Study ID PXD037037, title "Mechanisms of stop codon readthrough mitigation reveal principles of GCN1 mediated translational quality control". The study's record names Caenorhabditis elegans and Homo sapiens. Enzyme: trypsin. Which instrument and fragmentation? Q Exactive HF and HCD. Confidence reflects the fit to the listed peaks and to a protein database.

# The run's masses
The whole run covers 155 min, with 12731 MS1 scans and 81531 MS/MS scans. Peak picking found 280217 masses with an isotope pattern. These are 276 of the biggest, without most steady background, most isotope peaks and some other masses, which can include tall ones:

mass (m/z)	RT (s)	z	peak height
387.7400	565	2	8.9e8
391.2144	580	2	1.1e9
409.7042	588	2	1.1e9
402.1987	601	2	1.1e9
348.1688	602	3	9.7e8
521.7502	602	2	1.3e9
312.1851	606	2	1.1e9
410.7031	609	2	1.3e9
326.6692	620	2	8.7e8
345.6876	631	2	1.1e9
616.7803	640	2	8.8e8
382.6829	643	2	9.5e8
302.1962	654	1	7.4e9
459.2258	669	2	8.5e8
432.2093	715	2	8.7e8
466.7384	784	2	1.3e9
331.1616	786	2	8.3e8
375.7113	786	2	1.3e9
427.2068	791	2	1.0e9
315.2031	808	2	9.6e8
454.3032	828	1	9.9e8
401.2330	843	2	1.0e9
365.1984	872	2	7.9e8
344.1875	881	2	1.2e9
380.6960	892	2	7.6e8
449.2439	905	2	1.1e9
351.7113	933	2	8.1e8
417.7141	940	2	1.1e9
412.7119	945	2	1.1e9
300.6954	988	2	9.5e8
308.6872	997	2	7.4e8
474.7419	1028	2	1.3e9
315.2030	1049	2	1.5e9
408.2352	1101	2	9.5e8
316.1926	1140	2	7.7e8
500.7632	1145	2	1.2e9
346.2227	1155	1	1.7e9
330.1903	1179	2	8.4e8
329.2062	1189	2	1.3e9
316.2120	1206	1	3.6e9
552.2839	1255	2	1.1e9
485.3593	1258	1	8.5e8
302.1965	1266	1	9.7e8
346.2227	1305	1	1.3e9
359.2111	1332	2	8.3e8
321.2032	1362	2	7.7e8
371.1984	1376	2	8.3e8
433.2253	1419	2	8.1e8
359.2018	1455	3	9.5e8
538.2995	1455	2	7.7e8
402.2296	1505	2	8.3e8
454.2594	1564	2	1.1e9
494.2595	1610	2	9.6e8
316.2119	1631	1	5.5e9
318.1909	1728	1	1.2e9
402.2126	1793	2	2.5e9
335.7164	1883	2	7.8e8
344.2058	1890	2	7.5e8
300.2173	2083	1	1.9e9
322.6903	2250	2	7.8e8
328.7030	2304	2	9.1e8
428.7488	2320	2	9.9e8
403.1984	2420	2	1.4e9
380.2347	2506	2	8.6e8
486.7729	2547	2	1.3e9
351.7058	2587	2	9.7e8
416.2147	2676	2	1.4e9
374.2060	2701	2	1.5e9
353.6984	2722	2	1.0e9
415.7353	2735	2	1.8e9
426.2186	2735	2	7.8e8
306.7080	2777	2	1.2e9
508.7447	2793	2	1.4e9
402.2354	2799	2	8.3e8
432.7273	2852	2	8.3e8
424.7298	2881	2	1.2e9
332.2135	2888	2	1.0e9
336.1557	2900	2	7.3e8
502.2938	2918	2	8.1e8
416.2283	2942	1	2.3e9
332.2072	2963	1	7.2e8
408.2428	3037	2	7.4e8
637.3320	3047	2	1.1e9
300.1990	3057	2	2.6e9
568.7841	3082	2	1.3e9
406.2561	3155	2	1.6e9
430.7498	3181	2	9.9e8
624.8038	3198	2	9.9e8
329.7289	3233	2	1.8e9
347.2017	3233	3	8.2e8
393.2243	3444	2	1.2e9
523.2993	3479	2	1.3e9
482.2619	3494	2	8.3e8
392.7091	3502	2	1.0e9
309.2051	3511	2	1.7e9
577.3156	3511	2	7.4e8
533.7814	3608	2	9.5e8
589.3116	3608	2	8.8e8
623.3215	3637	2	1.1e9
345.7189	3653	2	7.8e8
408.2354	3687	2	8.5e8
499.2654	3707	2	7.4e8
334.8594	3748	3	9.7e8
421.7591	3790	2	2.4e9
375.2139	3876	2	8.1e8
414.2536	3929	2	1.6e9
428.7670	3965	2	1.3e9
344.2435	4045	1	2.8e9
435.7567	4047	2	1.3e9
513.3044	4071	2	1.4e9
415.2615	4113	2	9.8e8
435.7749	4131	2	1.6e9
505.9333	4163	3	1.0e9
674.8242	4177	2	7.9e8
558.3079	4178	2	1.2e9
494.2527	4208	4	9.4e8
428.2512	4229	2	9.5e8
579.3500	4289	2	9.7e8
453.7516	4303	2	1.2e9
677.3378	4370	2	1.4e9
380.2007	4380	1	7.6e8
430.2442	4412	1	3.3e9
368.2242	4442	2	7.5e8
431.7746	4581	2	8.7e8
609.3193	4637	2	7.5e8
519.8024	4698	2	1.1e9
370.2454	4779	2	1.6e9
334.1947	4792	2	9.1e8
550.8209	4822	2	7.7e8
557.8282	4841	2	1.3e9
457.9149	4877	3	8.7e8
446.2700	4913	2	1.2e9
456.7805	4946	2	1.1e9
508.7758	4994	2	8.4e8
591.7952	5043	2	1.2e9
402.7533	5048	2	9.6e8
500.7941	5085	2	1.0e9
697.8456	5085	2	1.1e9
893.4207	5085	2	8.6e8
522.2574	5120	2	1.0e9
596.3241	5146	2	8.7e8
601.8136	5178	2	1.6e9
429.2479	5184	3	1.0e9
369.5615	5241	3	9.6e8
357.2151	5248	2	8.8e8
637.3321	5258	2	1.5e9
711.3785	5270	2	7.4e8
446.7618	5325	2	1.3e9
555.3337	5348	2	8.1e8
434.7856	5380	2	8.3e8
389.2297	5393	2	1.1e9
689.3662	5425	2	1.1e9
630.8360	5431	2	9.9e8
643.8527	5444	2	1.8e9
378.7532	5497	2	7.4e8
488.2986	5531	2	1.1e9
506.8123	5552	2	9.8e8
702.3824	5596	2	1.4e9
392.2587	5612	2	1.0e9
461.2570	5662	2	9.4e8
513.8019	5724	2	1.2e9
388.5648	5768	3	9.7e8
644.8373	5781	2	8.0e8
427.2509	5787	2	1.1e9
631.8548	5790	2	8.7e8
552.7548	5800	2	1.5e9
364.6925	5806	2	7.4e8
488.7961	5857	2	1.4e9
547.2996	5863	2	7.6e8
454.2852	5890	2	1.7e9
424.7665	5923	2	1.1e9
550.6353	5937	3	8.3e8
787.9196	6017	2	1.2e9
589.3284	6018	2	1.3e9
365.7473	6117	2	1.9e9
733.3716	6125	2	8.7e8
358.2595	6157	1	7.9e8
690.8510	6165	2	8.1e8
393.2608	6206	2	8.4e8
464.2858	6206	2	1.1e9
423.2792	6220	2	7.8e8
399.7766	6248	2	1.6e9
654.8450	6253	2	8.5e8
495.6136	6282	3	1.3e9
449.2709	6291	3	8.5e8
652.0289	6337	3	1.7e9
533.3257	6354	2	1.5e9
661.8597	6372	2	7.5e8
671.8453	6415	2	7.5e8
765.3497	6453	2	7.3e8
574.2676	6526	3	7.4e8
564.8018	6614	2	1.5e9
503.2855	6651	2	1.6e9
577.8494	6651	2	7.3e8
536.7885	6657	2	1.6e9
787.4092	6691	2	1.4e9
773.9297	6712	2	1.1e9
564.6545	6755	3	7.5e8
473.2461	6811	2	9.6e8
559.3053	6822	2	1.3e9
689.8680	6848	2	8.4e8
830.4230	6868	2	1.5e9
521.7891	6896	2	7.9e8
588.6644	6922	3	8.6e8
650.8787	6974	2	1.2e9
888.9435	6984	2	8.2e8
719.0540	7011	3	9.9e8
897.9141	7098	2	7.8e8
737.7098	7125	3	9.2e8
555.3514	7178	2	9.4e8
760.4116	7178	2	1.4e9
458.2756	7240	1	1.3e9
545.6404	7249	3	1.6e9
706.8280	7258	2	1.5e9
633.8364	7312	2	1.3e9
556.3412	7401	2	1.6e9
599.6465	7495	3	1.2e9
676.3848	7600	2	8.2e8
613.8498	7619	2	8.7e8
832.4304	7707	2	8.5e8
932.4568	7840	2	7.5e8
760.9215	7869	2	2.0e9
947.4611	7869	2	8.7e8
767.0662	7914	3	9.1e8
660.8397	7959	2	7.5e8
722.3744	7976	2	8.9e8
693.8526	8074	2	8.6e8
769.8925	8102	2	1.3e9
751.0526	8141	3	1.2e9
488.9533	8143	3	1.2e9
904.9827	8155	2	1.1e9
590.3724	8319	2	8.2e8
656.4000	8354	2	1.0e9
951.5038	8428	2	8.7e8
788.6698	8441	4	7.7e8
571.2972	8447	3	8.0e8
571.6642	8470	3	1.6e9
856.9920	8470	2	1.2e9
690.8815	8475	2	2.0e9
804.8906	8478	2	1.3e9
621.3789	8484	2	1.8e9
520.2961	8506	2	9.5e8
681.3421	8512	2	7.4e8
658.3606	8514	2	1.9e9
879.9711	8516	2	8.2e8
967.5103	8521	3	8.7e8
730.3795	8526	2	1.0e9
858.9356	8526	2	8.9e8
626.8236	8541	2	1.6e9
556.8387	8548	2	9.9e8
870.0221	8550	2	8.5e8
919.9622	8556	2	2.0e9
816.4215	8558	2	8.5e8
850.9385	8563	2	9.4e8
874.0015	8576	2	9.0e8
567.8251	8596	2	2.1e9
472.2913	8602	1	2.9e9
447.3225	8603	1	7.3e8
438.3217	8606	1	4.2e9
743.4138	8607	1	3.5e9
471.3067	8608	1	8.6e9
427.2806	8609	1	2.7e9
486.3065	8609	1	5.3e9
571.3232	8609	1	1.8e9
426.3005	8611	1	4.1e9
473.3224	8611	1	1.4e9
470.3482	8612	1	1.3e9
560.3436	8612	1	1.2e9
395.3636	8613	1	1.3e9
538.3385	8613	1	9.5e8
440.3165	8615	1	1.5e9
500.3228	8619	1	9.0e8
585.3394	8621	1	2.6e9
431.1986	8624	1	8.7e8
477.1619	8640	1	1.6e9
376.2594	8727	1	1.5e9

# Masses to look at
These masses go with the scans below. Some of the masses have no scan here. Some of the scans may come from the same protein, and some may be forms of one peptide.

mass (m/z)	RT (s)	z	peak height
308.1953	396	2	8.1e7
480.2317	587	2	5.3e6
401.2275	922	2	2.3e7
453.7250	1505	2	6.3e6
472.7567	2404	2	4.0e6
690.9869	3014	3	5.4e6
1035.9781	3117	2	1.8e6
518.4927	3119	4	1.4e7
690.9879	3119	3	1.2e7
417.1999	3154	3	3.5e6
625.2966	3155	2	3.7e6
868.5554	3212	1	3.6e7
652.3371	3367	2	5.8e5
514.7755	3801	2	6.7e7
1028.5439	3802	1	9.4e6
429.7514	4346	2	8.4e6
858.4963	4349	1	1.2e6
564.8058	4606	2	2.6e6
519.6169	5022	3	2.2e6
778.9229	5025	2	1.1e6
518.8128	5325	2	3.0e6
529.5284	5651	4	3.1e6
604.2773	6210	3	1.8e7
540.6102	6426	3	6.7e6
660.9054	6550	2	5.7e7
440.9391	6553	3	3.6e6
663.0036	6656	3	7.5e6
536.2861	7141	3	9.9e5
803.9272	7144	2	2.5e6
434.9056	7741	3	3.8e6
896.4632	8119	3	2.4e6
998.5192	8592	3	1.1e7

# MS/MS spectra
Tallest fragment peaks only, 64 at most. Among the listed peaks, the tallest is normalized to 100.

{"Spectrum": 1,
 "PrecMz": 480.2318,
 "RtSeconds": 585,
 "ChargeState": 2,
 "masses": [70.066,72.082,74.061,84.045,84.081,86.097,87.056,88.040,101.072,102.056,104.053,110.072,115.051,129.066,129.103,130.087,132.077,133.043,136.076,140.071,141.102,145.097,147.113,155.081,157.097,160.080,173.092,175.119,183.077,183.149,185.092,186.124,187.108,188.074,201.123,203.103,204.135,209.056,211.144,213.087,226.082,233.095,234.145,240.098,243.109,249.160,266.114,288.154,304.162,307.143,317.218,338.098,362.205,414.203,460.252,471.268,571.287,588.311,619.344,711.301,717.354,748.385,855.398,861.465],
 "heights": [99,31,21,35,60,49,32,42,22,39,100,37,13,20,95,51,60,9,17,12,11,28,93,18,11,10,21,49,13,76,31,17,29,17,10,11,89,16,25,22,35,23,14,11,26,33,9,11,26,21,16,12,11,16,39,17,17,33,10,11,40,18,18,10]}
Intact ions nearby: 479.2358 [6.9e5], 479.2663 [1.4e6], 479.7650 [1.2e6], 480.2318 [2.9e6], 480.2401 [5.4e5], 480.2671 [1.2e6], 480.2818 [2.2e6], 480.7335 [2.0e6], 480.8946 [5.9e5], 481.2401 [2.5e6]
Fragment annotation:
- y1 +R, 175.119
- y2 +E, 304.162
- y4 +GV, 460.252
- y5 +Q, 588.311
- y6 +E, 717.354
- b2 +NQ, 243.109
- y5-NH3, 571.287
- y7-H2O++, 414.203
- b2-NH3, 226.082
- a1, 87.056
- imm(V), 72.082
- imm(E-H2O), 84.045
- imm(Q), 101.072
- imm(E), 102.056
Candidate peptides:
  NQEQGVER | confident

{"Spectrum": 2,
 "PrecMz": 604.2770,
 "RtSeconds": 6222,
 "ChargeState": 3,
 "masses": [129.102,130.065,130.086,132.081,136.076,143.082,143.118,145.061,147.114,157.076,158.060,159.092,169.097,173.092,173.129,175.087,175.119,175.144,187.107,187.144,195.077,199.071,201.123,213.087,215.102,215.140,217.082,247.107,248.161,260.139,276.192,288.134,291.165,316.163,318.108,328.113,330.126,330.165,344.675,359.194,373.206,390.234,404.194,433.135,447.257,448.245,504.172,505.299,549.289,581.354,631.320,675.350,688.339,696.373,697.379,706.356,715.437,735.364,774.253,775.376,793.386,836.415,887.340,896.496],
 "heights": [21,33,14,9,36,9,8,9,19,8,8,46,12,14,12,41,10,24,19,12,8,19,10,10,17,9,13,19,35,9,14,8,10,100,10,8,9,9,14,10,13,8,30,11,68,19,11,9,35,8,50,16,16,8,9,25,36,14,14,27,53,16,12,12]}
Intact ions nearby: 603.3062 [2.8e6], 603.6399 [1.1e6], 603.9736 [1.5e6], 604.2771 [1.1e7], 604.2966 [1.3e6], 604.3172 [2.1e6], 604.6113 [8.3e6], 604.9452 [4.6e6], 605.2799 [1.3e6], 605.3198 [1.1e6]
Fragment annotation: -
Candidate peptides: no reliable match

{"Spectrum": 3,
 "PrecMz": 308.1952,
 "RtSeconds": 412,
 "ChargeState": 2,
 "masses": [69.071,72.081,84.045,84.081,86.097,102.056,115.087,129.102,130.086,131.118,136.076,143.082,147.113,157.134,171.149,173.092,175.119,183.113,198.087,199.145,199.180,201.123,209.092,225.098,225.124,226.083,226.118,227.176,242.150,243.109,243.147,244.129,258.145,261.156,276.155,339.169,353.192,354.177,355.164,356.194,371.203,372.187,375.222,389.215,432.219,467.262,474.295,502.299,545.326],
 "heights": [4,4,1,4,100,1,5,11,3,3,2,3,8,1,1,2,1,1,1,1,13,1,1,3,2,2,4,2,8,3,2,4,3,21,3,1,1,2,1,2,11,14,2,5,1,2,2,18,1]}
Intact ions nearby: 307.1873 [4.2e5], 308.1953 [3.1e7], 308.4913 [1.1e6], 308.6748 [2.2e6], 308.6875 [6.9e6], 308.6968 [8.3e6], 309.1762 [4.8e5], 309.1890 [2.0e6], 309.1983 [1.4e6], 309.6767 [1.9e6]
Fragment annotation: -
Candidate peptides: not identified

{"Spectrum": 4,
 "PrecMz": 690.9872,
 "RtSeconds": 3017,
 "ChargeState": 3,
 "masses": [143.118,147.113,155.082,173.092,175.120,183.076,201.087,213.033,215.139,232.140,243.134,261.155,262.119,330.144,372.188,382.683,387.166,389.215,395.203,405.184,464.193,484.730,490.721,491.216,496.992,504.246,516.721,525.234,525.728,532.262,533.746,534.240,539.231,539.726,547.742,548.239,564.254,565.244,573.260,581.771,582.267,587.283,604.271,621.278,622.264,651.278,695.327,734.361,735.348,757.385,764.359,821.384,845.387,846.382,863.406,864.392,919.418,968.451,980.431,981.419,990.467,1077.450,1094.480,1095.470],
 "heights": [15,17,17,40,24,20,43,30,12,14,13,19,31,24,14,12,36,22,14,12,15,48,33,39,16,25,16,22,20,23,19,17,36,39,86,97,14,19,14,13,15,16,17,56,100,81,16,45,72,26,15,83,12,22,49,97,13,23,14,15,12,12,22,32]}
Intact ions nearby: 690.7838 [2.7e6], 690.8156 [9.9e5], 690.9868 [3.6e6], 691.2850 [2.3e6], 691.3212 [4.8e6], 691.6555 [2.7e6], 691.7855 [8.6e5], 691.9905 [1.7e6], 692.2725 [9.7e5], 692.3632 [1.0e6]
Fragment annotation:
- y1 +R, 175.120
- y2 +G, 232.140
- y5 +TAC(cam), 564.254
- y6 +G, 621.278
- y7 +L, 734.361
- y8 +E, 863.406
- b4, 395.203
- b5 +H, 532.262
- b6 +Y, 695.327
- b7++ +N, 405.184
- b9 +GN(deam), 981.419
- b9++, 491.216
- b10 +N, 1095.470
- b10++, 548.239
- y8-H2O, 845.387
- y8-NH3, 846.382
- b10-H2O, 1077.450
- b10-H2O++, 539.231
- b10-NH3++, 539.726
Candidate peptides:
  TGVHHYNGN(deam)NIELGTAC(cam)GR | tentative
  TGVHHYN(deam)GNNIELGTAC(cam)GR | doubtful
  TGVHHYNGNN(deam)IELGTAC(cam)GR | doubtful

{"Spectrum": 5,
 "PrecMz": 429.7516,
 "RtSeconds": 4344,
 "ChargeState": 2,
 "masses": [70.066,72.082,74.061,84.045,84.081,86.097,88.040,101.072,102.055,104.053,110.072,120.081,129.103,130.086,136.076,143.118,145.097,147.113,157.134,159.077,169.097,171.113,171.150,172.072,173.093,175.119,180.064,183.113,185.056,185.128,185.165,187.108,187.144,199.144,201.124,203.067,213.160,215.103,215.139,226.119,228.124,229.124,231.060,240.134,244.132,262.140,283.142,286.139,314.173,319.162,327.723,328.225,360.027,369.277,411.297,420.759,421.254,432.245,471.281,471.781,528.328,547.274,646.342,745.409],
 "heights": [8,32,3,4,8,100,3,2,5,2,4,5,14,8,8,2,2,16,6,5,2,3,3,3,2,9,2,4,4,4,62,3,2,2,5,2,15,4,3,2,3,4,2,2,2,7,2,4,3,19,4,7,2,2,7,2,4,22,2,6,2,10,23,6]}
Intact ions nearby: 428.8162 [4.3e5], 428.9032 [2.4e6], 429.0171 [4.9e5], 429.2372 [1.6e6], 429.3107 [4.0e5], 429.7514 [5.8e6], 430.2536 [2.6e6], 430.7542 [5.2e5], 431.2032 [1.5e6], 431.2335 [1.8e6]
Fragment annotation:
- y1 +K, 147.113
- y2 +D, 262.140
- y3 +G, 319.162
- y4 +I, 432.245
- y5 +D, 547.274
- y6 +V, 646.342
- y7 +V, 745.409
- b2 +LV, 213.160
- y1-H2O, 129.103
- y1-NH3, 130.086
- y2-H2O, 244.132
- a2, 185.165
- internal-IG-CO, 143.118
- internal-IG, 171.113
- internal-VV-CO, 171.150
- internal-VD-CO, 187.108
- internal-VV, 199.144
- internal-VD, 215.103
- internal-DIG, 286.139
- internal-VVD, 314.173
- imm(V), 72.082
- imm(K-NH3), 84.081
- imm(L/I), 86.097
- imm(D), 88.040
Candidate peptides:
  LVVDIGDK | confident

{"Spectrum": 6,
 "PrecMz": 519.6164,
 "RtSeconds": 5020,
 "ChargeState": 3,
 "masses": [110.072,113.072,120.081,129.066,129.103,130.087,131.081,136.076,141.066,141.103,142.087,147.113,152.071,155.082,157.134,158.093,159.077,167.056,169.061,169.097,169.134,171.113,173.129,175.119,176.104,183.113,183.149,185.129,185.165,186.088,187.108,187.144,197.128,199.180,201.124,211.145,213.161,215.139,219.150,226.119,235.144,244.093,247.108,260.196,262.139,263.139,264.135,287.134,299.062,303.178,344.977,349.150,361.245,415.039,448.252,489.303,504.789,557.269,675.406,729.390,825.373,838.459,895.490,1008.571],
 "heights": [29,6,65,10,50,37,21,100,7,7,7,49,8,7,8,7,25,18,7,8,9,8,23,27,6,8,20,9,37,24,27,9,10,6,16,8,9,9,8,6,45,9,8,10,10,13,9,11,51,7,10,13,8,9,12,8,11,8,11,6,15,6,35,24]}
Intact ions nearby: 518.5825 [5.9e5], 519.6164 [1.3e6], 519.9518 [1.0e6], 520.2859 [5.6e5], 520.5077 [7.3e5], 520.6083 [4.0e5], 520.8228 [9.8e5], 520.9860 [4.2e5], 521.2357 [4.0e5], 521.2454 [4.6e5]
Fragment annotation:
- y1 +K, 147.113
- y2 +L, 260.196
- y3 +T, 361.245
- y4 +Q, 489.303
- y5 +K(cm), 675.406
- y6 +Y, 838.459
- y7 +G, 895.490
- y7++, 448.252
- y8 +L, 1008.571
- y8++, 504.789
- b2 +TG, 159.077
- b3 +Q, 287.134
- y1-H2O, 129.103
- y1-NH3, 130.087
- b2-H2O, 141.066
- a2, 131.081
- internal-GQY, 349.150
- imm(Y), 136.076
Candidate peptides:
  TGQYVLGYK(cm)QTLK | leaning

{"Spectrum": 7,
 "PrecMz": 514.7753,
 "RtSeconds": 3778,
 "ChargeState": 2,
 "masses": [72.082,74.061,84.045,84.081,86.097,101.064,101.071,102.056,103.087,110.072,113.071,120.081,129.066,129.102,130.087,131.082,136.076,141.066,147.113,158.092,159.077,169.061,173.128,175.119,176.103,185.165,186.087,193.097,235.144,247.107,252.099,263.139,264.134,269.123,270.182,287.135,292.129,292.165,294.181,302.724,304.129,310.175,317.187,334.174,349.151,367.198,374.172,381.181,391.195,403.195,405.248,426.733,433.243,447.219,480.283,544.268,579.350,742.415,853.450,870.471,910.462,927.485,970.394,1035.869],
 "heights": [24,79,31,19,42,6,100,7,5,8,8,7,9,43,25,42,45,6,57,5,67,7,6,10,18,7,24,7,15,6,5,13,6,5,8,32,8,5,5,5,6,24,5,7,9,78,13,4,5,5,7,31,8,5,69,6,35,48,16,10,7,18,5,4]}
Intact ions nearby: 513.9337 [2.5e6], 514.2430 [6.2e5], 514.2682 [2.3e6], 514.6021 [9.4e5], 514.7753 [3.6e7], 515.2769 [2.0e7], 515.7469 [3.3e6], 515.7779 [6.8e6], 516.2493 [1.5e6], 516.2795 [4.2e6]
Fragment annotation:
- y1 +K, 147.113
- y2 +Y, 310.175
- y3 +G, 367.198
- y4 +L, 480.283
- y5 +V, 579.350
- y6 +Y, 742.415
- y7 +Q, 870.471
- b2 +TG, 159.077
- b3 +Q, 287.135
- y1-H2O, 129.102
- y1-NH3, 130.087
- y2-H2O, 292.165
- y7-NH3, 853.450
- y8-NH3, 910.462
- b2-H2O, 141.066
- b3-H2O, 269.123
- a1, 74.061
- a2, 131.082
- internal-GQ-CO, 158.092
- internal-GQ, 186.087
- internal-YV-CO, 235.144
- internal-YV, 263.139
- internal-QY-CO, 264.134
- internal-VLG, 270.182
- internal-QY, 292.129
- internal-LGY, 334.174
- internal-GQY, 349.151
- internal-QYV, 391.195
- internal-YVLG, 433.243
- imm(V), 72.082
- imm(Q-NH3), 84.045
- imm(K-NH3), 84.081
- imm(L/I), 86.097
- imm(Q), 101.071
- imm(Y), 136.076
Candidate peptides:
  TGQYVLGYK | confident

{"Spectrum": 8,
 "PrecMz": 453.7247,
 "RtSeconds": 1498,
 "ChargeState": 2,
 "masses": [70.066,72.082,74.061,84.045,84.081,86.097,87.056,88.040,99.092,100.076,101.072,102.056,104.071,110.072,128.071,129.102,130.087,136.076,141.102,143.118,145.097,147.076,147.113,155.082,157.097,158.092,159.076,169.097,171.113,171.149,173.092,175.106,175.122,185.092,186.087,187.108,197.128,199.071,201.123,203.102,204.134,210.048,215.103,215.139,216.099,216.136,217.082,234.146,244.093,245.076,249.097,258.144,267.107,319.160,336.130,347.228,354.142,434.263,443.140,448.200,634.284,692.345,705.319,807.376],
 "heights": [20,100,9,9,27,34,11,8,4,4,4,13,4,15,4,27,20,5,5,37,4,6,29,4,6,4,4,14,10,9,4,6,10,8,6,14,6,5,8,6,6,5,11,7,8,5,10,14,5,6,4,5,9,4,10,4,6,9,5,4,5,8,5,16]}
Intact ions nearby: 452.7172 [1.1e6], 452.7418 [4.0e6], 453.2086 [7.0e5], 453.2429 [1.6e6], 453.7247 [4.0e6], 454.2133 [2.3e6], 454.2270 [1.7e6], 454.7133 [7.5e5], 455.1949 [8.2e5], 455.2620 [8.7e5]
Fragment annotation:
- y1 +K, 147.113
- y2 +S, 234.146
- y3 +L, 347.228
- y4 +S, 434.263
- y6 +EE, 692.345
- y7 +D, 807.376
- b2 +VD, 215.103
- y1-H2O, 129.102
- y1-NH3, 130.087
- y2-H2O, 216.136
- a2, 187.108
- imm(V), 72.082
- imm(E-H2O), 84.045
- imm(K-NH3), 84.081
- imm(L/I), 86.097
- imm(D), 88.040
- imm(E), 102.056
Candidate peptides:
  VDEESLSK | confident

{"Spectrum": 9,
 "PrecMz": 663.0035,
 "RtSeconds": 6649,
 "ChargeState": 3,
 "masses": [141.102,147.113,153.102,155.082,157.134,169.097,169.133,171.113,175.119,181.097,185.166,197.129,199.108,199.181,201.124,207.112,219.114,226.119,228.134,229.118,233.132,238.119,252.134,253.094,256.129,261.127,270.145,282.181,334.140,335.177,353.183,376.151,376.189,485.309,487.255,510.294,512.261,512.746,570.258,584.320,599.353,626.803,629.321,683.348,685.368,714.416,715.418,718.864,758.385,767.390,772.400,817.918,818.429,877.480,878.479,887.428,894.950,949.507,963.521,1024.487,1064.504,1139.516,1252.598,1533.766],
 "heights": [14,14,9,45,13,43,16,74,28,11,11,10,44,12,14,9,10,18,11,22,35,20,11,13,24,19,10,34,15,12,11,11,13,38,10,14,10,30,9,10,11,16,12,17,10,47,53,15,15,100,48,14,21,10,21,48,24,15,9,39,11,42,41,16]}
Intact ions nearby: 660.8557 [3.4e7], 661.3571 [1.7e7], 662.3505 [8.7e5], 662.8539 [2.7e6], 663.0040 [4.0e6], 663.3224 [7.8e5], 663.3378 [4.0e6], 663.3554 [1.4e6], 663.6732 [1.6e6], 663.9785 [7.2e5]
Fragment annotation:
- y1 +R, 175.119
- y4 +FYV, 584.320
- y5 +T, 685.368
- y6 +S, 772.400
- y7 +D, 887.428
- y8 +H, 1024.487
- y8++, 512.746
- y9 +D, 1139.516
- y9++, 570.258
- y10 +I, 1252.598
- y10++, 626.803
- y11++ +I, 683.348
- y12++ +A, 718.864
- y13 +P, 1533.766
- y13++, 767.390
- y14++ +T, 817.918
- y16++ +GP, 894.950
- y17+++ +P, 629.321
- b2 +TP, 199.108
- b3 +G, 256.129
- b4 +P, 353.183
- b10, 963.521
- y13-H2O++, 758.385
- b2-H2O, 181.097
- b3-H2O, 238.119
- a2, 171.113
- a3, 228.134
- internal-PA-CO, 141.102
- internal-PG, 155.082
- internal-PA, 169.097
- internal-ID-CO, 201.124
- internal-ID, 229.118
- internal-PGP, 252.134
- internal-DH, 253.094
- internal-TPA, 270.145
- internal-PAI, 282.181
- internal-PAIID, 510.294
Candidate peptides:
  TPGPTPAIIDHDSTFYVR | confident

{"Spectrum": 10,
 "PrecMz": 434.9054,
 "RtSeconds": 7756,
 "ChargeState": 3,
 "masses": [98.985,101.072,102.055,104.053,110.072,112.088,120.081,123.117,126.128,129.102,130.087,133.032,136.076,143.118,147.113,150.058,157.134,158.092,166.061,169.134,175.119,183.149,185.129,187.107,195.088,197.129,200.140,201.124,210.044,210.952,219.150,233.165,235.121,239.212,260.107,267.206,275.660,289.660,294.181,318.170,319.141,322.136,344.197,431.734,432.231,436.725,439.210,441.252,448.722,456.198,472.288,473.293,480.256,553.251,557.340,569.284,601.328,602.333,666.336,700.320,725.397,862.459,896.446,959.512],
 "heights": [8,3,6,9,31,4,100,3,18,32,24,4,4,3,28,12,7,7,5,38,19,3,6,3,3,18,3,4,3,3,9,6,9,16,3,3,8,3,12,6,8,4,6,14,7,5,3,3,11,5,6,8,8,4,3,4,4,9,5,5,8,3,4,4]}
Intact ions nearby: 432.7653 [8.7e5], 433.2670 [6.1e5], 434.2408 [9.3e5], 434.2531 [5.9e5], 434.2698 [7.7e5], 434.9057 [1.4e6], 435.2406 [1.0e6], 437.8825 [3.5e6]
Fragment annotation:
- y1 +K, 147.113
- y2 +F, 294.181
- y6, 725.397
- y7 +H, 862.459
- y7++, 431.734
- y8 +P, 959.512
- y8++, 480.256
- b2 +PV, 197.129
- b3 +F, 344.197
- b4 +P, 441.252
- b5++ +H, 289.660
- b6++ +G, 318.170
- b8 +FN, 896.446
- b8++, 448.722
- y1-H2O, 129.102
- y1-NH3, 130.087
- a2, 169.134
- internal-HG, 195.088
- internal-PH, 235.121
- internal-GFN, 319.141
- internal-FPHG, 439.210
- internal-HGFN, 456.198
- internal-PHGFN, 553.251
- internal-PHGFNI, 666.336
- imm(H), 110.072
- imm(F), 120.081
Candidate peptides:
  PVFPHGFNIFK | confident

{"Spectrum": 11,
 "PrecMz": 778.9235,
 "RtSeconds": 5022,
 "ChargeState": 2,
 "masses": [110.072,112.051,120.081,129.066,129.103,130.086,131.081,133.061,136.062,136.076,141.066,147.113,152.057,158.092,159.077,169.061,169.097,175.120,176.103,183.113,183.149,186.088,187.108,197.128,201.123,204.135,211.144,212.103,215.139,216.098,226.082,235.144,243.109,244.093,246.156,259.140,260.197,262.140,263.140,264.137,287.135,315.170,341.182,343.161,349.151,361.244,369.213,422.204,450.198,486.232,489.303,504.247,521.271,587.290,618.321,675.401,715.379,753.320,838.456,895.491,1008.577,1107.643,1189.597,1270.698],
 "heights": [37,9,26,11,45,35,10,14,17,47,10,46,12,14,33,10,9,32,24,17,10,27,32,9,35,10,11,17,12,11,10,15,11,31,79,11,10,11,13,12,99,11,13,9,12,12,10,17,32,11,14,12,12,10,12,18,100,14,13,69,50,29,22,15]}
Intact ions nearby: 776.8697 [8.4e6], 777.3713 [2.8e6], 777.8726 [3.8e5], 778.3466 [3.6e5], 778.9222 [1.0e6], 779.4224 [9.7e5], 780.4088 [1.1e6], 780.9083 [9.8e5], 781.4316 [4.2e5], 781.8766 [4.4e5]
Compared with scan 7, this peptide measures about 528.30 Da heavier. Shared peaks include scan 7's b2, b3 and y1. Moved by the same mass: that scan's y2 to 838.456 (y6 here), y3 to 895.491 (y7 here), y4 to 1008.577 (y8 here), y5 to 1107.643 (y9 here), y6 to 1270.698 (y10 here).
Fragment annotation:
- y1 +K, 147.113
- y2 +L, 260.197
- y3 +T, 361.244
- y4 +Q, 489.303
- y5 +K(cm), 675.401
- y6 +Y, 838.456
- y7 +G, 895.491
- y8 +L, 1008.577
- y9 +V, 1107.643
- y10 +Y, 1270.698
- b2 +TG, 159.077
- b3 +Q, 287.135
- b4 +Y, 450.198
- y1-H2O, 129.103
- y1-NH3, 130.086
- b2-H2O, 141.066
- a2, 131.081
- a3, 259.140
- a4, 422.204
- internal-GQY, 349.151
- imm(Y), 136.076
Candidate peptides:
  TGQYVLGYK(cm)QTLK | leaning

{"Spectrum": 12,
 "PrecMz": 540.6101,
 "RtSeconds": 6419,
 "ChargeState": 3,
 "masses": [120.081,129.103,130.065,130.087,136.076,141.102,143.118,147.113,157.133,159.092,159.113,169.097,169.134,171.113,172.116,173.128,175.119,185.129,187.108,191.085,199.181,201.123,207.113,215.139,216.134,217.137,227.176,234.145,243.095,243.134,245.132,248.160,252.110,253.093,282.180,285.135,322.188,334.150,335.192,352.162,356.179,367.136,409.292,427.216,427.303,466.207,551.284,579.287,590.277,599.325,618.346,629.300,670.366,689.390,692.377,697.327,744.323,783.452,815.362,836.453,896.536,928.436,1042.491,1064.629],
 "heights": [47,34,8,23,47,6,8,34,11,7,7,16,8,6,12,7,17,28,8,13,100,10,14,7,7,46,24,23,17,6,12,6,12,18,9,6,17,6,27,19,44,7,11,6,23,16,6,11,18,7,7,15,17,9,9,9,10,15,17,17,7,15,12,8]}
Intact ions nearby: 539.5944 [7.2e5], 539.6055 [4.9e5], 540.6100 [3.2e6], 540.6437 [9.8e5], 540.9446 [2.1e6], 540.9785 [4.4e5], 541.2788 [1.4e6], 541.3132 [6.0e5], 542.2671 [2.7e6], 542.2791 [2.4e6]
Fragment annotation:
- y1 +K, 147.113
- y2 +S, 234.145
- y3 +T, 335.192
- y5 +YM, 629.300
- y6 +D, 744.323
- y7 +A, 815.362
- y8 +I, 928.436
- y9 +N, 1042.491
- y10++ +H, 590.277
- y12++ +VD, 697.327
- b2 +LI, 227.176
- b6, 692.377
- y1-H2O, 129.103
- y1-NH3, 130.087
- y2-H2O, 216.134
- a2, 199.181
- internal-VDH, 352.162
- internal-DHN, 367.136
- internal-VDHN, 466.207
- imm(Y), 136.076
Candidate peptides:
  LIVDHNIADYMTSK | confident

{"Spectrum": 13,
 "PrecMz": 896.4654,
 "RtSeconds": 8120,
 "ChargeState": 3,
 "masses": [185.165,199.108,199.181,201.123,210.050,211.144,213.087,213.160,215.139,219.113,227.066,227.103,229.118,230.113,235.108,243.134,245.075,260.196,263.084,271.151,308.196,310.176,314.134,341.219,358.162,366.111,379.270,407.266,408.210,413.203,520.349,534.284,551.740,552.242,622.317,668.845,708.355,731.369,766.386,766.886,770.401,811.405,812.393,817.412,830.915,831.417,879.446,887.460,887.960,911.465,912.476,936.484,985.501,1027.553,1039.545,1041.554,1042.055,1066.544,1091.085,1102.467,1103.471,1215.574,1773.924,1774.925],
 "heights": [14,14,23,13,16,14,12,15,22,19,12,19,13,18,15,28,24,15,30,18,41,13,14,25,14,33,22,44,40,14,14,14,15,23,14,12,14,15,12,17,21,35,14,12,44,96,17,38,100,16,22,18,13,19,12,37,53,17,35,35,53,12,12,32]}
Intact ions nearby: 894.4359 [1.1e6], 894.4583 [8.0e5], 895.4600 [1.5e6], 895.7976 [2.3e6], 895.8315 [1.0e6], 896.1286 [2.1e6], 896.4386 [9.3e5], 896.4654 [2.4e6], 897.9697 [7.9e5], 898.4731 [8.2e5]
Fragment annotation: -
Candidate peptides: unidentified

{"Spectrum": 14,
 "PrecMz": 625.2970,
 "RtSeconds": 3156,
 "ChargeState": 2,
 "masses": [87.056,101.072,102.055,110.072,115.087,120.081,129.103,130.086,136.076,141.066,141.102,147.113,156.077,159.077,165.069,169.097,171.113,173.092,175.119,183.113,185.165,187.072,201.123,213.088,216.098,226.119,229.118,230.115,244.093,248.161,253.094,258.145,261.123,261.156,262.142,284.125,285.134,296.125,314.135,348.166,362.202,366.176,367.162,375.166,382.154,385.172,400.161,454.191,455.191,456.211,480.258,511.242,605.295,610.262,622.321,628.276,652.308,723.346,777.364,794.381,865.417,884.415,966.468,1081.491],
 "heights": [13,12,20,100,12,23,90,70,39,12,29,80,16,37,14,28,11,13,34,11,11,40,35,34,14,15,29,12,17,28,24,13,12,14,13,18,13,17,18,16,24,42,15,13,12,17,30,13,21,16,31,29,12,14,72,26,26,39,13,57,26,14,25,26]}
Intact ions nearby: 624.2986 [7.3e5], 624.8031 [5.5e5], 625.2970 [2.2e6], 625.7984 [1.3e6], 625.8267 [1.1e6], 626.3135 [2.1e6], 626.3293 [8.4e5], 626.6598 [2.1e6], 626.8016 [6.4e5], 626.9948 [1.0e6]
Fragment annotation:
- y1 +K, 147.113
- y2 +T, 248.161
- y3 +N, 362.202
- y5 +PY, 622.321
- y7 +FD, 884.415
- y8++ +H, 511.242
- b2 +LD, 229.118
- b3 +H, 366.176
- b5 +FD, 628.276
- y1-H2O, 129.103
- y1-NH3, 130.086
- y5-NH3, 605.295
- b3-H2O, 348.166
- b5-H2O, 610.262
- a2, 201.123
- internal-PYN, 375.166
- internal-DHF, 400.161
- imm(N), 87.056
- imm(H), 110.072
- imm(F), 120.081
- imm(Y), 136.076
Candidate peptides:
  LDHFDPYNTK | confident

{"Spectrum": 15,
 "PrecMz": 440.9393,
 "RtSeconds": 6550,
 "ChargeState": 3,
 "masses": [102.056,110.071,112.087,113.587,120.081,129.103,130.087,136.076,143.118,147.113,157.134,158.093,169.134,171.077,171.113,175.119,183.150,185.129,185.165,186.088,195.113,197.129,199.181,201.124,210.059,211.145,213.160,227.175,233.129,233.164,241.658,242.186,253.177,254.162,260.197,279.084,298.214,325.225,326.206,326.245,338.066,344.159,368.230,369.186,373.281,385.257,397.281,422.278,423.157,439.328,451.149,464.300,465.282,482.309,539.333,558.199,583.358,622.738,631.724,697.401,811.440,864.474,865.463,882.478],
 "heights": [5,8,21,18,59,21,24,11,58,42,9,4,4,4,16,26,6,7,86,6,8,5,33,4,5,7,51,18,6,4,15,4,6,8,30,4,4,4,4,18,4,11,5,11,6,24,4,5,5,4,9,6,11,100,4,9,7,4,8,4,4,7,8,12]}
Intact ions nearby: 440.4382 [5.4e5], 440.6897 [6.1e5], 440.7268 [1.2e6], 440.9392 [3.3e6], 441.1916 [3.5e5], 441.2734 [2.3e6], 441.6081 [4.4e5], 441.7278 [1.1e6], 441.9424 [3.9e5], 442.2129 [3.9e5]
Fragment annotation:
- y1 +R, 175.119
- y3 +PL, 385.257
- y4 +P, 482.309
- y4++, 241.658
- y5 +T, 583.358
- y6 +N, 697.401
- y7 +N, 811.440
- y8 +A, 882.478
- b2 +LV, 213.160
- b3 +I, 326.245
- b4 +I, 439.328
- y1-NH3, 158.093
- y3-NH3, 368.230
- y4-H2O, 464.300
- y4-NH3, 465.282
- y8-H2O, 864.474
- a2, 185.165
- internal-IA-CO, 157.134
- internal-PL-CO, 183.150
- internal-IA, 185.129
- internal-AN, 186.088
- internal-PP, 195.113
- internal-II-CO, 199.181
- internal-PL, 211.145
- internal-II, 227.175
- internal-IIA, 298.214
- internal-VIIA, 397.281
- imm(R-NH3), 112.087
Candidate peptides:
  LVIIANNTPPLR | confident

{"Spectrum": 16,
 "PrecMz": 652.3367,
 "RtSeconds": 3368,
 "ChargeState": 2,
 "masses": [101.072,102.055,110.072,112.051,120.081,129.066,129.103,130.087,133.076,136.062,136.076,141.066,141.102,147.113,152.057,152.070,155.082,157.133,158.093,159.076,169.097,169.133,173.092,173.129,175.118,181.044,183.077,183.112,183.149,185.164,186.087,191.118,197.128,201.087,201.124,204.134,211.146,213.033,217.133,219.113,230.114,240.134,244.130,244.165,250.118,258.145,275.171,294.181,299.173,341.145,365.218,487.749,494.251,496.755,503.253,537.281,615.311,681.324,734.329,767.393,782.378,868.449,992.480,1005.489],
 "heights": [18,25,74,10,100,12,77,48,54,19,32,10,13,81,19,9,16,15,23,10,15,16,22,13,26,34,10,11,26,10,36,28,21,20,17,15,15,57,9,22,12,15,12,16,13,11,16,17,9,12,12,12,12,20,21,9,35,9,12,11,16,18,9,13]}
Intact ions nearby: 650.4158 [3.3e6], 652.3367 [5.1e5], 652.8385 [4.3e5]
Fragment annotation:
- y1 +K, 147.113
- y2 +F, 294.181
- y3 +A, 365.218
- y7, 767.393
- y8 +T, 868.449
- y9++ +H, 503.253
- b2 +NA, 186.087
- b3 +L, 299.173
- b5 +HT, 537.281
- y1-H2O, 129.103
- y1-NH3, 130.087
- y9-H2O++, 494.251
- b10-H2O, 992.480
- a2, 158.093
- imm(H), 110.072
- imm(F), 120.081
Candidate peptides:
  NALHTVDSTAFK | confident

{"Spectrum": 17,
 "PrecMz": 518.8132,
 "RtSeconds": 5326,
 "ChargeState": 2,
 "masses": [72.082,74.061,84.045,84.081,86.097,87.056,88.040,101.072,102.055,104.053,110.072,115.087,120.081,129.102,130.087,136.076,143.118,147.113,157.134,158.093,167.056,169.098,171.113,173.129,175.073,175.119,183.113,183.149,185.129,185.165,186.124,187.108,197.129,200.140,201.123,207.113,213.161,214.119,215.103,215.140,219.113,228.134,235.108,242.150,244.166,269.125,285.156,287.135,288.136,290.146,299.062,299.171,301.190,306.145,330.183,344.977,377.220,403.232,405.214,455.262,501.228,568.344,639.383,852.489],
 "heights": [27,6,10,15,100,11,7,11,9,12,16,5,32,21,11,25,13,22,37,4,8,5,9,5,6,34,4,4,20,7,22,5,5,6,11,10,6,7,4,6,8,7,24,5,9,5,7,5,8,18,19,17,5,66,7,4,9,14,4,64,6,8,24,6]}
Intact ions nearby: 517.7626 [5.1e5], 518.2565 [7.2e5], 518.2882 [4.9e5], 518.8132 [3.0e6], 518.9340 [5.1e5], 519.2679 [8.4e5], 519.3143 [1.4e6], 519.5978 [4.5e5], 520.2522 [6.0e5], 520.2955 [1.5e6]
Fragment annotation:
- y1 +K, 147.113
- y2 +P, 244.166
- y3 +G, 301.190
- y5 +PG, 455.262
- y5++, 228.134
- y6 +I, 568.344
- y7 +A, 639.383
- y9 +NV, 852.489
- b2 +AL, 185.129
- b3 +N, 299.171
- y1-H2O, 129.102
- y1-NH3, 130.087
- a2, 157.134
- internal-NVA, 285.156
- imm(V), 72.082
- imm(K-NH3), 84.081
- imm(L/I), 86.097
- imm(N), 87.056
Candidate peptides:
  ALNVAIPGGPK | confident

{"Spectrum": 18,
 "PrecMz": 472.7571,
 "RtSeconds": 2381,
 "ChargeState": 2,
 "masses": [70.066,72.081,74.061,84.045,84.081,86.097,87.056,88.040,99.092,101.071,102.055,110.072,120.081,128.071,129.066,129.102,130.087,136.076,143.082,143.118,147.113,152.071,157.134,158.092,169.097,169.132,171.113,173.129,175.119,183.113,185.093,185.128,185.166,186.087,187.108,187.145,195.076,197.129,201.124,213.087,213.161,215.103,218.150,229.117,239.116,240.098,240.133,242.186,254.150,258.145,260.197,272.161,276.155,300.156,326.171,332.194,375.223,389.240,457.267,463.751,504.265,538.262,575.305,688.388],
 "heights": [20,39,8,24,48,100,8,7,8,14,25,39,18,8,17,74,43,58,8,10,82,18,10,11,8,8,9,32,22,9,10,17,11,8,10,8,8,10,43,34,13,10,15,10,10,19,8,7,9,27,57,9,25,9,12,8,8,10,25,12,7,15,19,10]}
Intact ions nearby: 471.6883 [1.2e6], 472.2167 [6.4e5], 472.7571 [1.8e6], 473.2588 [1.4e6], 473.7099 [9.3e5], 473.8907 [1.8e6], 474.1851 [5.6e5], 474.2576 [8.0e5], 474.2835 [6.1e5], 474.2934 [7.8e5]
Fragment annotation:
- y1 +K, 147.113
- y2 +E, 276.155
- y3 +I, 389.240
- y4 +D, 504.265
- y5 +A, 575.305
- y6 +I, 688.388
- y1-H2O, 129.102
- y1-NH3, 130.087
- y2-H2O, 258.145
- b2-H2O, 239.116
- b2-NH3, 240.098
- b5-H2O, 538.262
- a1, 101.071
- parent-H2O++, 463.751
- internal-IAD, 300.156
- imm(E-H2O), 84.045
- imm(K-NH3), 84.081
- imm(L/I), 86.097
- imm(D), 88.040
- imm(E), 102.055
Candidate peptides:
  QQIADIEK | confident

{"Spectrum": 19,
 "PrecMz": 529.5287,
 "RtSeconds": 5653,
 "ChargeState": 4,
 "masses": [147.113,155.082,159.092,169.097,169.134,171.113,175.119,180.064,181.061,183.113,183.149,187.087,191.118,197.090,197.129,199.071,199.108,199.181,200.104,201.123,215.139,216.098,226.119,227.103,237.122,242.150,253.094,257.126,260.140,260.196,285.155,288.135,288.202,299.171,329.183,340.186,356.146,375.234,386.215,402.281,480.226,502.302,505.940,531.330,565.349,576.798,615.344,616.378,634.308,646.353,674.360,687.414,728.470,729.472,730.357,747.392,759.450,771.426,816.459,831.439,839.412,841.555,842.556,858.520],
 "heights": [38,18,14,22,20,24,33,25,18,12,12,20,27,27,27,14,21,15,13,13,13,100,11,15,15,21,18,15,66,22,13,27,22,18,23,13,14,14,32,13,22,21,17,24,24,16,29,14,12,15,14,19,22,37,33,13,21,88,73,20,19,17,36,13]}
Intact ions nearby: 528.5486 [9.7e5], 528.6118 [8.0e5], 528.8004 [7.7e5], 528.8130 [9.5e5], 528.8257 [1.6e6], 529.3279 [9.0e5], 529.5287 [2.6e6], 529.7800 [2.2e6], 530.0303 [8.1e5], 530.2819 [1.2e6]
Against scan 9, the neutral mass is about 128.10 Da heavier. The peaks in common include that scan's b2. Shifted by that mass, divided by the ion's charge: scan 9's y8++ to 576.798 (y9++ here), y9++ to 634.308 (y10++ here), y11++ to 747.392 (y12++ here), y13++ to 831.439 (y14++ here).
Fragment annotation:
- y1 +K, 147.113
- y3 +VR, 402.281
- y4 +Y, 565.349
- y9++, 576.798
- y10++ +D, 634.308
- y12++ +II, 747.392
- y14++ +PA, 831.439
- b2 +TP, 199.108
- a2, 171.113
Candidate peptides:
  TPGPTPAIIDHDSTFYVRK | fairly confident
Probable second peptide in the scan: SQIILGNLAK (2+, m/z 528.83): b2 216.098, b3 329.183, y5 502.302, y7 728.470, y8 841.555

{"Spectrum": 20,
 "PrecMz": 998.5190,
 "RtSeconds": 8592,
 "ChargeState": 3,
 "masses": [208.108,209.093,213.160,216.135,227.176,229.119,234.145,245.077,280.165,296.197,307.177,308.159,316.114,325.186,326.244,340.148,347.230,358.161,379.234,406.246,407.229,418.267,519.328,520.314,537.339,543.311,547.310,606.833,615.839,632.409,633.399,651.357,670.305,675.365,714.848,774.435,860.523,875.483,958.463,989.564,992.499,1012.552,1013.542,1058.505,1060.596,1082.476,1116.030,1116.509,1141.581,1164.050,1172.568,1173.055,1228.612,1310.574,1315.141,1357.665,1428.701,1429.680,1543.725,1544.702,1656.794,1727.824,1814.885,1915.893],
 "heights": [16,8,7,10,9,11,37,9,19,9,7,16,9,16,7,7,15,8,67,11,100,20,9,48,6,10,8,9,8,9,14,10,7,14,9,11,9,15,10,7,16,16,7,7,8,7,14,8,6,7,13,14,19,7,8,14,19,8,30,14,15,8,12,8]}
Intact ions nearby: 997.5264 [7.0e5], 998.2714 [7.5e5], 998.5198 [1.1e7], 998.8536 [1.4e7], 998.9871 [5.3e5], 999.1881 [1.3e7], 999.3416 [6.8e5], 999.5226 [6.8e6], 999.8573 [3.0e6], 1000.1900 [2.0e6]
Fragment annotation:
- y2 +SK, 234.145
- y3 +I, 347.230
- y4 +A, 418.267
- y5 +E, 547.310
- y6 +Q, 675.365
- y7 +V, 774.435
- y8 +T, 875.483
- y9 +H, 1012.552
- y10 +E, 1141.581
- y11 +S, 1228.612
- y12 +E, 1357.665
- y13 +A, 1428.701
- y13++, 714.848
- y14 +D, 1543.725
- y15 +L, 1656.794
- y16 +A, 1727.824
- y17 +S, 1814.885
- y18 +T, 1915.893
- y18++, 958.463
- y20++ +EA, 1058.505
- y21++ +D, 1116.030
- y22++ +L, 1172.568
- b3 +QPV, 325.186
- b5 +VL, 537.339
- y2-H2O, 216.135
- y22-NH3++, 1164.050
- b2-H2O, 208.108
- b2-NH3, 209.093
- b3-H2O, 307.177
- b3-NH3, 308.159
- b4-H2O, 406.246
- b4-NH3, 407.229
- b5-H2O, 519.328
- b5-NH3, 520.314
- b6-H2O, 632.409
- b6-NH3, 633.399
- b8-H2O, 860.523
- b9-H2O, 989.564
- b10-H2O, 1060.596
- b25-H2O++, 1315.141
- parent-H2O+++, 992.499
- internal-VL, 213.160
- internal-LL, 227.176
- internal-LD, 229.119
- internal-DE, 245.077
- internal-PVV, 296.197
- internal-DEA, 316.114
- internal-VLL, 326.244
- internal-LDE-H2O, 340.148
- internal-LDE, 358.161
Candidate peptides:
  QPVVLLLDEATSALDAESEHTVQEAISK | confident

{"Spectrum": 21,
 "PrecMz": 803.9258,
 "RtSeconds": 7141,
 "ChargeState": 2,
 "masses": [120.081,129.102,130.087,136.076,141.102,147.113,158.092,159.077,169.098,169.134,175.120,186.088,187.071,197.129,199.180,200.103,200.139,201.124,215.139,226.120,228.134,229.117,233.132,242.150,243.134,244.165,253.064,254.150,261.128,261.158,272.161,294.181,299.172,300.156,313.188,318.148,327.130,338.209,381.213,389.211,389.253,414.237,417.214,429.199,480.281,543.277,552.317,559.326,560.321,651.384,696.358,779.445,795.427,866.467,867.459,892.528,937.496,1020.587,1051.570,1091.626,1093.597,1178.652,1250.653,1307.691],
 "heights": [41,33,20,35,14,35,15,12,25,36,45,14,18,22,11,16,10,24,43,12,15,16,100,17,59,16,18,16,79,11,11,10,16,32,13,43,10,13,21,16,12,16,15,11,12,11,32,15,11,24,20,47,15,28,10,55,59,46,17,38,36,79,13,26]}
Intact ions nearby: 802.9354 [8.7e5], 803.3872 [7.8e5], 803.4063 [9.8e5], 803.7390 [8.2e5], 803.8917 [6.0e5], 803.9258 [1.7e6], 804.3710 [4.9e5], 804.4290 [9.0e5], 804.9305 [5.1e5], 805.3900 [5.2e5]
Fragment annotation:
- y1 +R, 175.120
- y3 +TL, 389.253
- y4 +Y, 552.317
- y5 +V, 651.384
- y6 +Q, 779.445
- y7 +L, 892.528
- y8 +Q, 1020.587
- y9 +A, 1091.626
- y10 +S, 1178.652
- y11 +E, 1307.691
- b2 +AD, 187.071
- b3 +L, 300.156
- b4 +E, 429.199
- y1-NH3, 158.092
- a2, 159.077
- a3, 272.161
- internal-AQL, 313.188
- imm(Y), 136.076
Candidate peptides:
  ADLESAQLQVYTLR | confident

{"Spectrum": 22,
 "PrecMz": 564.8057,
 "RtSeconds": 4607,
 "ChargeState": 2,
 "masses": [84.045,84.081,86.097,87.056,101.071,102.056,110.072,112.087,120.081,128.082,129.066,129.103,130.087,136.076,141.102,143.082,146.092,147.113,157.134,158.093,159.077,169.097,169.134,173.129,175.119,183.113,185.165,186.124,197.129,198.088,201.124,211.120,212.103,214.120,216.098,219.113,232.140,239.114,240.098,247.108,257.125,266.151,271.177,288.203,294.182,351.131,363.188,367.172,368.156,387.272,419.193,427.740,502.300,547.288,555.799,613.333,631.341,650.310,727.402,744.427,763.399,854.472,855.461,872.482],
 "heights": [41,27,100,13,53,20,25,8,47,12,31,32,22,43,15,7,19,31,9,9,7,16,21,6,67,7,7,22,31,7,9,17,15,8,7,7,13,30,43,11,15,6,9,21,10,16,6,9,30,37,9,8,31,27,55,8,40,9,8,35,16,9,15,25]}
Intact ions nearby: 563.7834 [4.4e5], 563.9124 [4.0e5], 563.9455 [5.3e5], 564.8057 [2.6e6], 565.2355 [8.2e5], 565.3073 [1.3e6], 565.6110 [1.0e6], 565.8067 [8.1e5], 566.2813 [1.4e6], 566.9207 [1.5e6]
Fragment annotation:
- y1 +R, 175.119
- y2 +L, 288.203
- y3 +V, 387.272
- y4 +D, 502.300
- y5 +E, 631.341
- y6 +L, 744.427
- y7 +Q, 872.482
- b2 +QQ, 257.125
- y1-NH3, 158.093
- y2-NH3, 271.177
- y5-H2O, 613.333
- y6-NH3, 727.402
- y7-H2O, 854.472
- y7-NH3, 855.461
- y7-H2O++, 427.740
- b2-H2O, 239.114
- b2-NH3, 240.098
- b3-H2O, 367.172
- b3-NH3, 368.156
- a1, 101.071
- parent-H2O++, 555.799
- imm(E-H2O), 84.045
- imm(L/I), 86.097
- imm(E), 102.056
- imm(R-NH3), 112.087
Candidate peptides:
  QQQLEDVLR | confident

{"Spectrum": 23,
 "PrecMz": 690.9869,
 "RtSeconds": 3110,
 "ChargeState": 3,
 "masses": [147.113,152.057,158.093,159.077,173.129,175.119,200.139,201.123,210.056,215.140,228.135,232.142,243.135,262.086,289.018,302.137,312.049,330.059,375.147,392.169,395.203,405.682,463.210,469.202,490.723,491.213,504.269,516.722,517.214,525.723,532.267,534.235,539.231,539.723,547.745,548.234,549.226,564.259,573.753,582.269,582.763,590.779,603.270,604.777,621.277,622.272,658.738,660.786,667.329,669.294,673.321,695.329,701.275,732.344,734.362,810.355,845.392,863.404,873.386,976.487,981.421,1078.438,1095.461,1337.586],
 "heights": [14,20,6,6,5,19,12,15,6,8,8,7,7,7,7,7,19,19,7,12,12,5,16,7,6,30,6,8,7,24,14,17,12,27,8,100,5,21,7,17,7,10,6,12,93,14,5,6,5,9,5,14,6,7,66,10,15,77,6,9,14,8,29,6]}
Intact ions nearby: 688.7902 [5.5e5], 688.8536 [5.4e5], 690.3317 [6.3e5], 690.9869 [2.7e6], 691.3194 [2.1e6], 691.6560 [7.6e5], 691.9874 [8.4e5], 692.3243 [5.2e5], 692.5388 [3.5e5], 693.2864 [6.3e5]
Fragment annotation:
- y1 +R, 175.119
- y2 +G, 232.142
- y3 +C(cam), 392.169
- y4 +A, 463.210
- y5 +T, 564.259
- y6 +G, 621.277
- y7 +L, 734.362
- y8 +E, 863.404
- y9 +I, 976.487
- b2 +TG, 159.077
- b4 +VH, 395.203
- b5 +H, 532.267
- b6 +Y, 695.329
- b7 +N(deam), 810.355
- b7++, 405.682
- b9 +GN, 981.421
- b9++, 491.213
- b10 +N, 1095.461
- b10++, 548.234
- b11++ +I, 604.777
- b12 +E, 1337.586
- b12++, 669.294
- y1-NH3, 158.093
- y3-NH3, 375.147
- y6-H2O, 603.270
- y6-H2O++, 302.137
- y8-H2O, 845.392
- b10-NH3, 1078.438
- b10-H2O++, 539.231
- b10-NH3++, 539.723
- b12-NH3++, 660.786
- a5, 504.269
- a6, 667.329
- internal-NI-CO, 200.139
- internal-IE-CO, 215.140
- internal-NI, 228.135
- internal-IE, 243.135
Candidate peptides:
  TGVHHYN(deam)GNNIELGTAC(cam)GR | confident

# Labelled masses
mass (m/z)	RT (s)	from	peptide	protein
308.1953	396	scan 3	unassigned	-
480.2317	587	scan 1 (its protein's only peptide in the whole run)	NQEQGVER	daf-2 (rests on one peptide)
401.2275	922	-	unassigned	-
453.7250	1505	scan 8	VDEESLSK	prp-8
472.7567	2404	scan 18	QQIADIEK	prp-8
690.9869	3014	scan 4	TGVHHYNGN(deam)NIELGTAC(cam)GR (only a guess)	rpl-30, if the peptide is right
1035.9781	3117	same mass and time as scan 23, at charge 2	TGVHHYN(deam)GNNIELGTAC(cam)GR	rpl-30
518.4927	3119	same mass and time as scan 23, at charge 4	TGVHHYN(deam)GNNIELGTAC(cam)GR	rpl-30
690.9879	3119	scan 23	TGVHHYN(deam)GNNIELGTAC(cam)GR	rpl-30
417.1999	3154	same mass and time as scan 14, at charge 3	LDHFDPYNTK	F56F10.1
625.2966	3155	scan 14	LDHFDPYNTK	F56F10.1
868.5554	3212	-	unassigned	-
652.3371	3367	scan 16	NALHTVDSTAFK	golg-5
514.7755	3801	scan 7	TGQYVLGYK	rpl-30
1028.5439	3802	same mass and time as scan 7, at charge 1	TGQYVLGYK	rpl-30
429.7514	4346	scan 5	LVVDIGDK	Dimethylglycine dehydrogenase, mitochondrial (A0A486WWC6)
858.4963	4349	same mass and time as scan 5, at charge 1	LVVDIGDK	Dimethylglycine dehydrogenase, mitochondrial (A0A486WWC6)
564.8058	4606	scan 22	QQQLEDVLR	golg-5
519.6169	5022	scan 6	TGQYVLGYK(cm)QTLK (uncertain)	rpl-30, if the peptide is right
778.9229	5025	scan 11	TGQYVLGYK(cm)QTLK (uncertain)	rpl-30, if the peptide is right
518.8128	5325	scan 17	ALNVAIPGGPK	prp-8
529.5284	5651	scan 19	TPGPTPAIIDHDSTFYVRK	Dimethylglycine dehydrogenase, mitochondrial (A0A486WWC6)
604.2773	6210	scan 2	unassigned	-
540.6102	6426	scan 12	LIVDHNIADYMTSK	prp-8
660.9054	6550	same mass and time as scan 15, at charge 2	LVIIANNTPPLR	rpl-30
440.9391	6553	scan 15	LVIIANNTPPLR	rpl-30
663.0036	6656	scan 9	TPGPTPAIIDHDSTFYVR	Dimethylglycine dehydrogenase, mitochondrial (A0A486WWC6)
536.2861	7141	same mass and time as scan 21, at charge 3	ADLESAQLQVYTLR	golg-5
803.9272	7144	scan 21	ADLESAQLQVYTLR	golg-5
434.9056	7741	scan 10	PVFPHGFNIFK	Alanine--glyoxylate aminotransferase 2, mitochondrial (O02158)
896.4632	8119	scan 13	unassigned	-
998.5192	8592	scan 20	QPVVLLLDEATSALDAESEHTVQEAISK	haf-9

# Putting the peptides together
- Scans 5, 9 and 19: 3 peptides of Dimethylglycine dehydrogenase, mitochondrial (CELE_Y37E3.17, A0A486WWC6). These scans cover residues 273-291 and 817-824 of its 840 residues.
- Scans 7, 15 and 23: 3 peptides of Large ribosomal subunit protein eL30 (rpl-30, Q9XWS4). These scans cover residues 26-34, 47-58 and 71-89 of its 115 residues. Scans 4, 6 and 11 may belong here too.
- Scans 8, 12, 17 and 18: 4 peptides of Pre-mRNA-splicing factor 8 homolog (prp-8, P34369). These scans cover residues 257-267, 991-1004, 1224-1231 and 2017-2024 of its 2329 residues.
- Scans 16, 21 and 22: 3 peptides of Golgin-84 (golg-5, P90970). These scans cover residues 302-315, 423-431 and 481-492 of its 530 residues.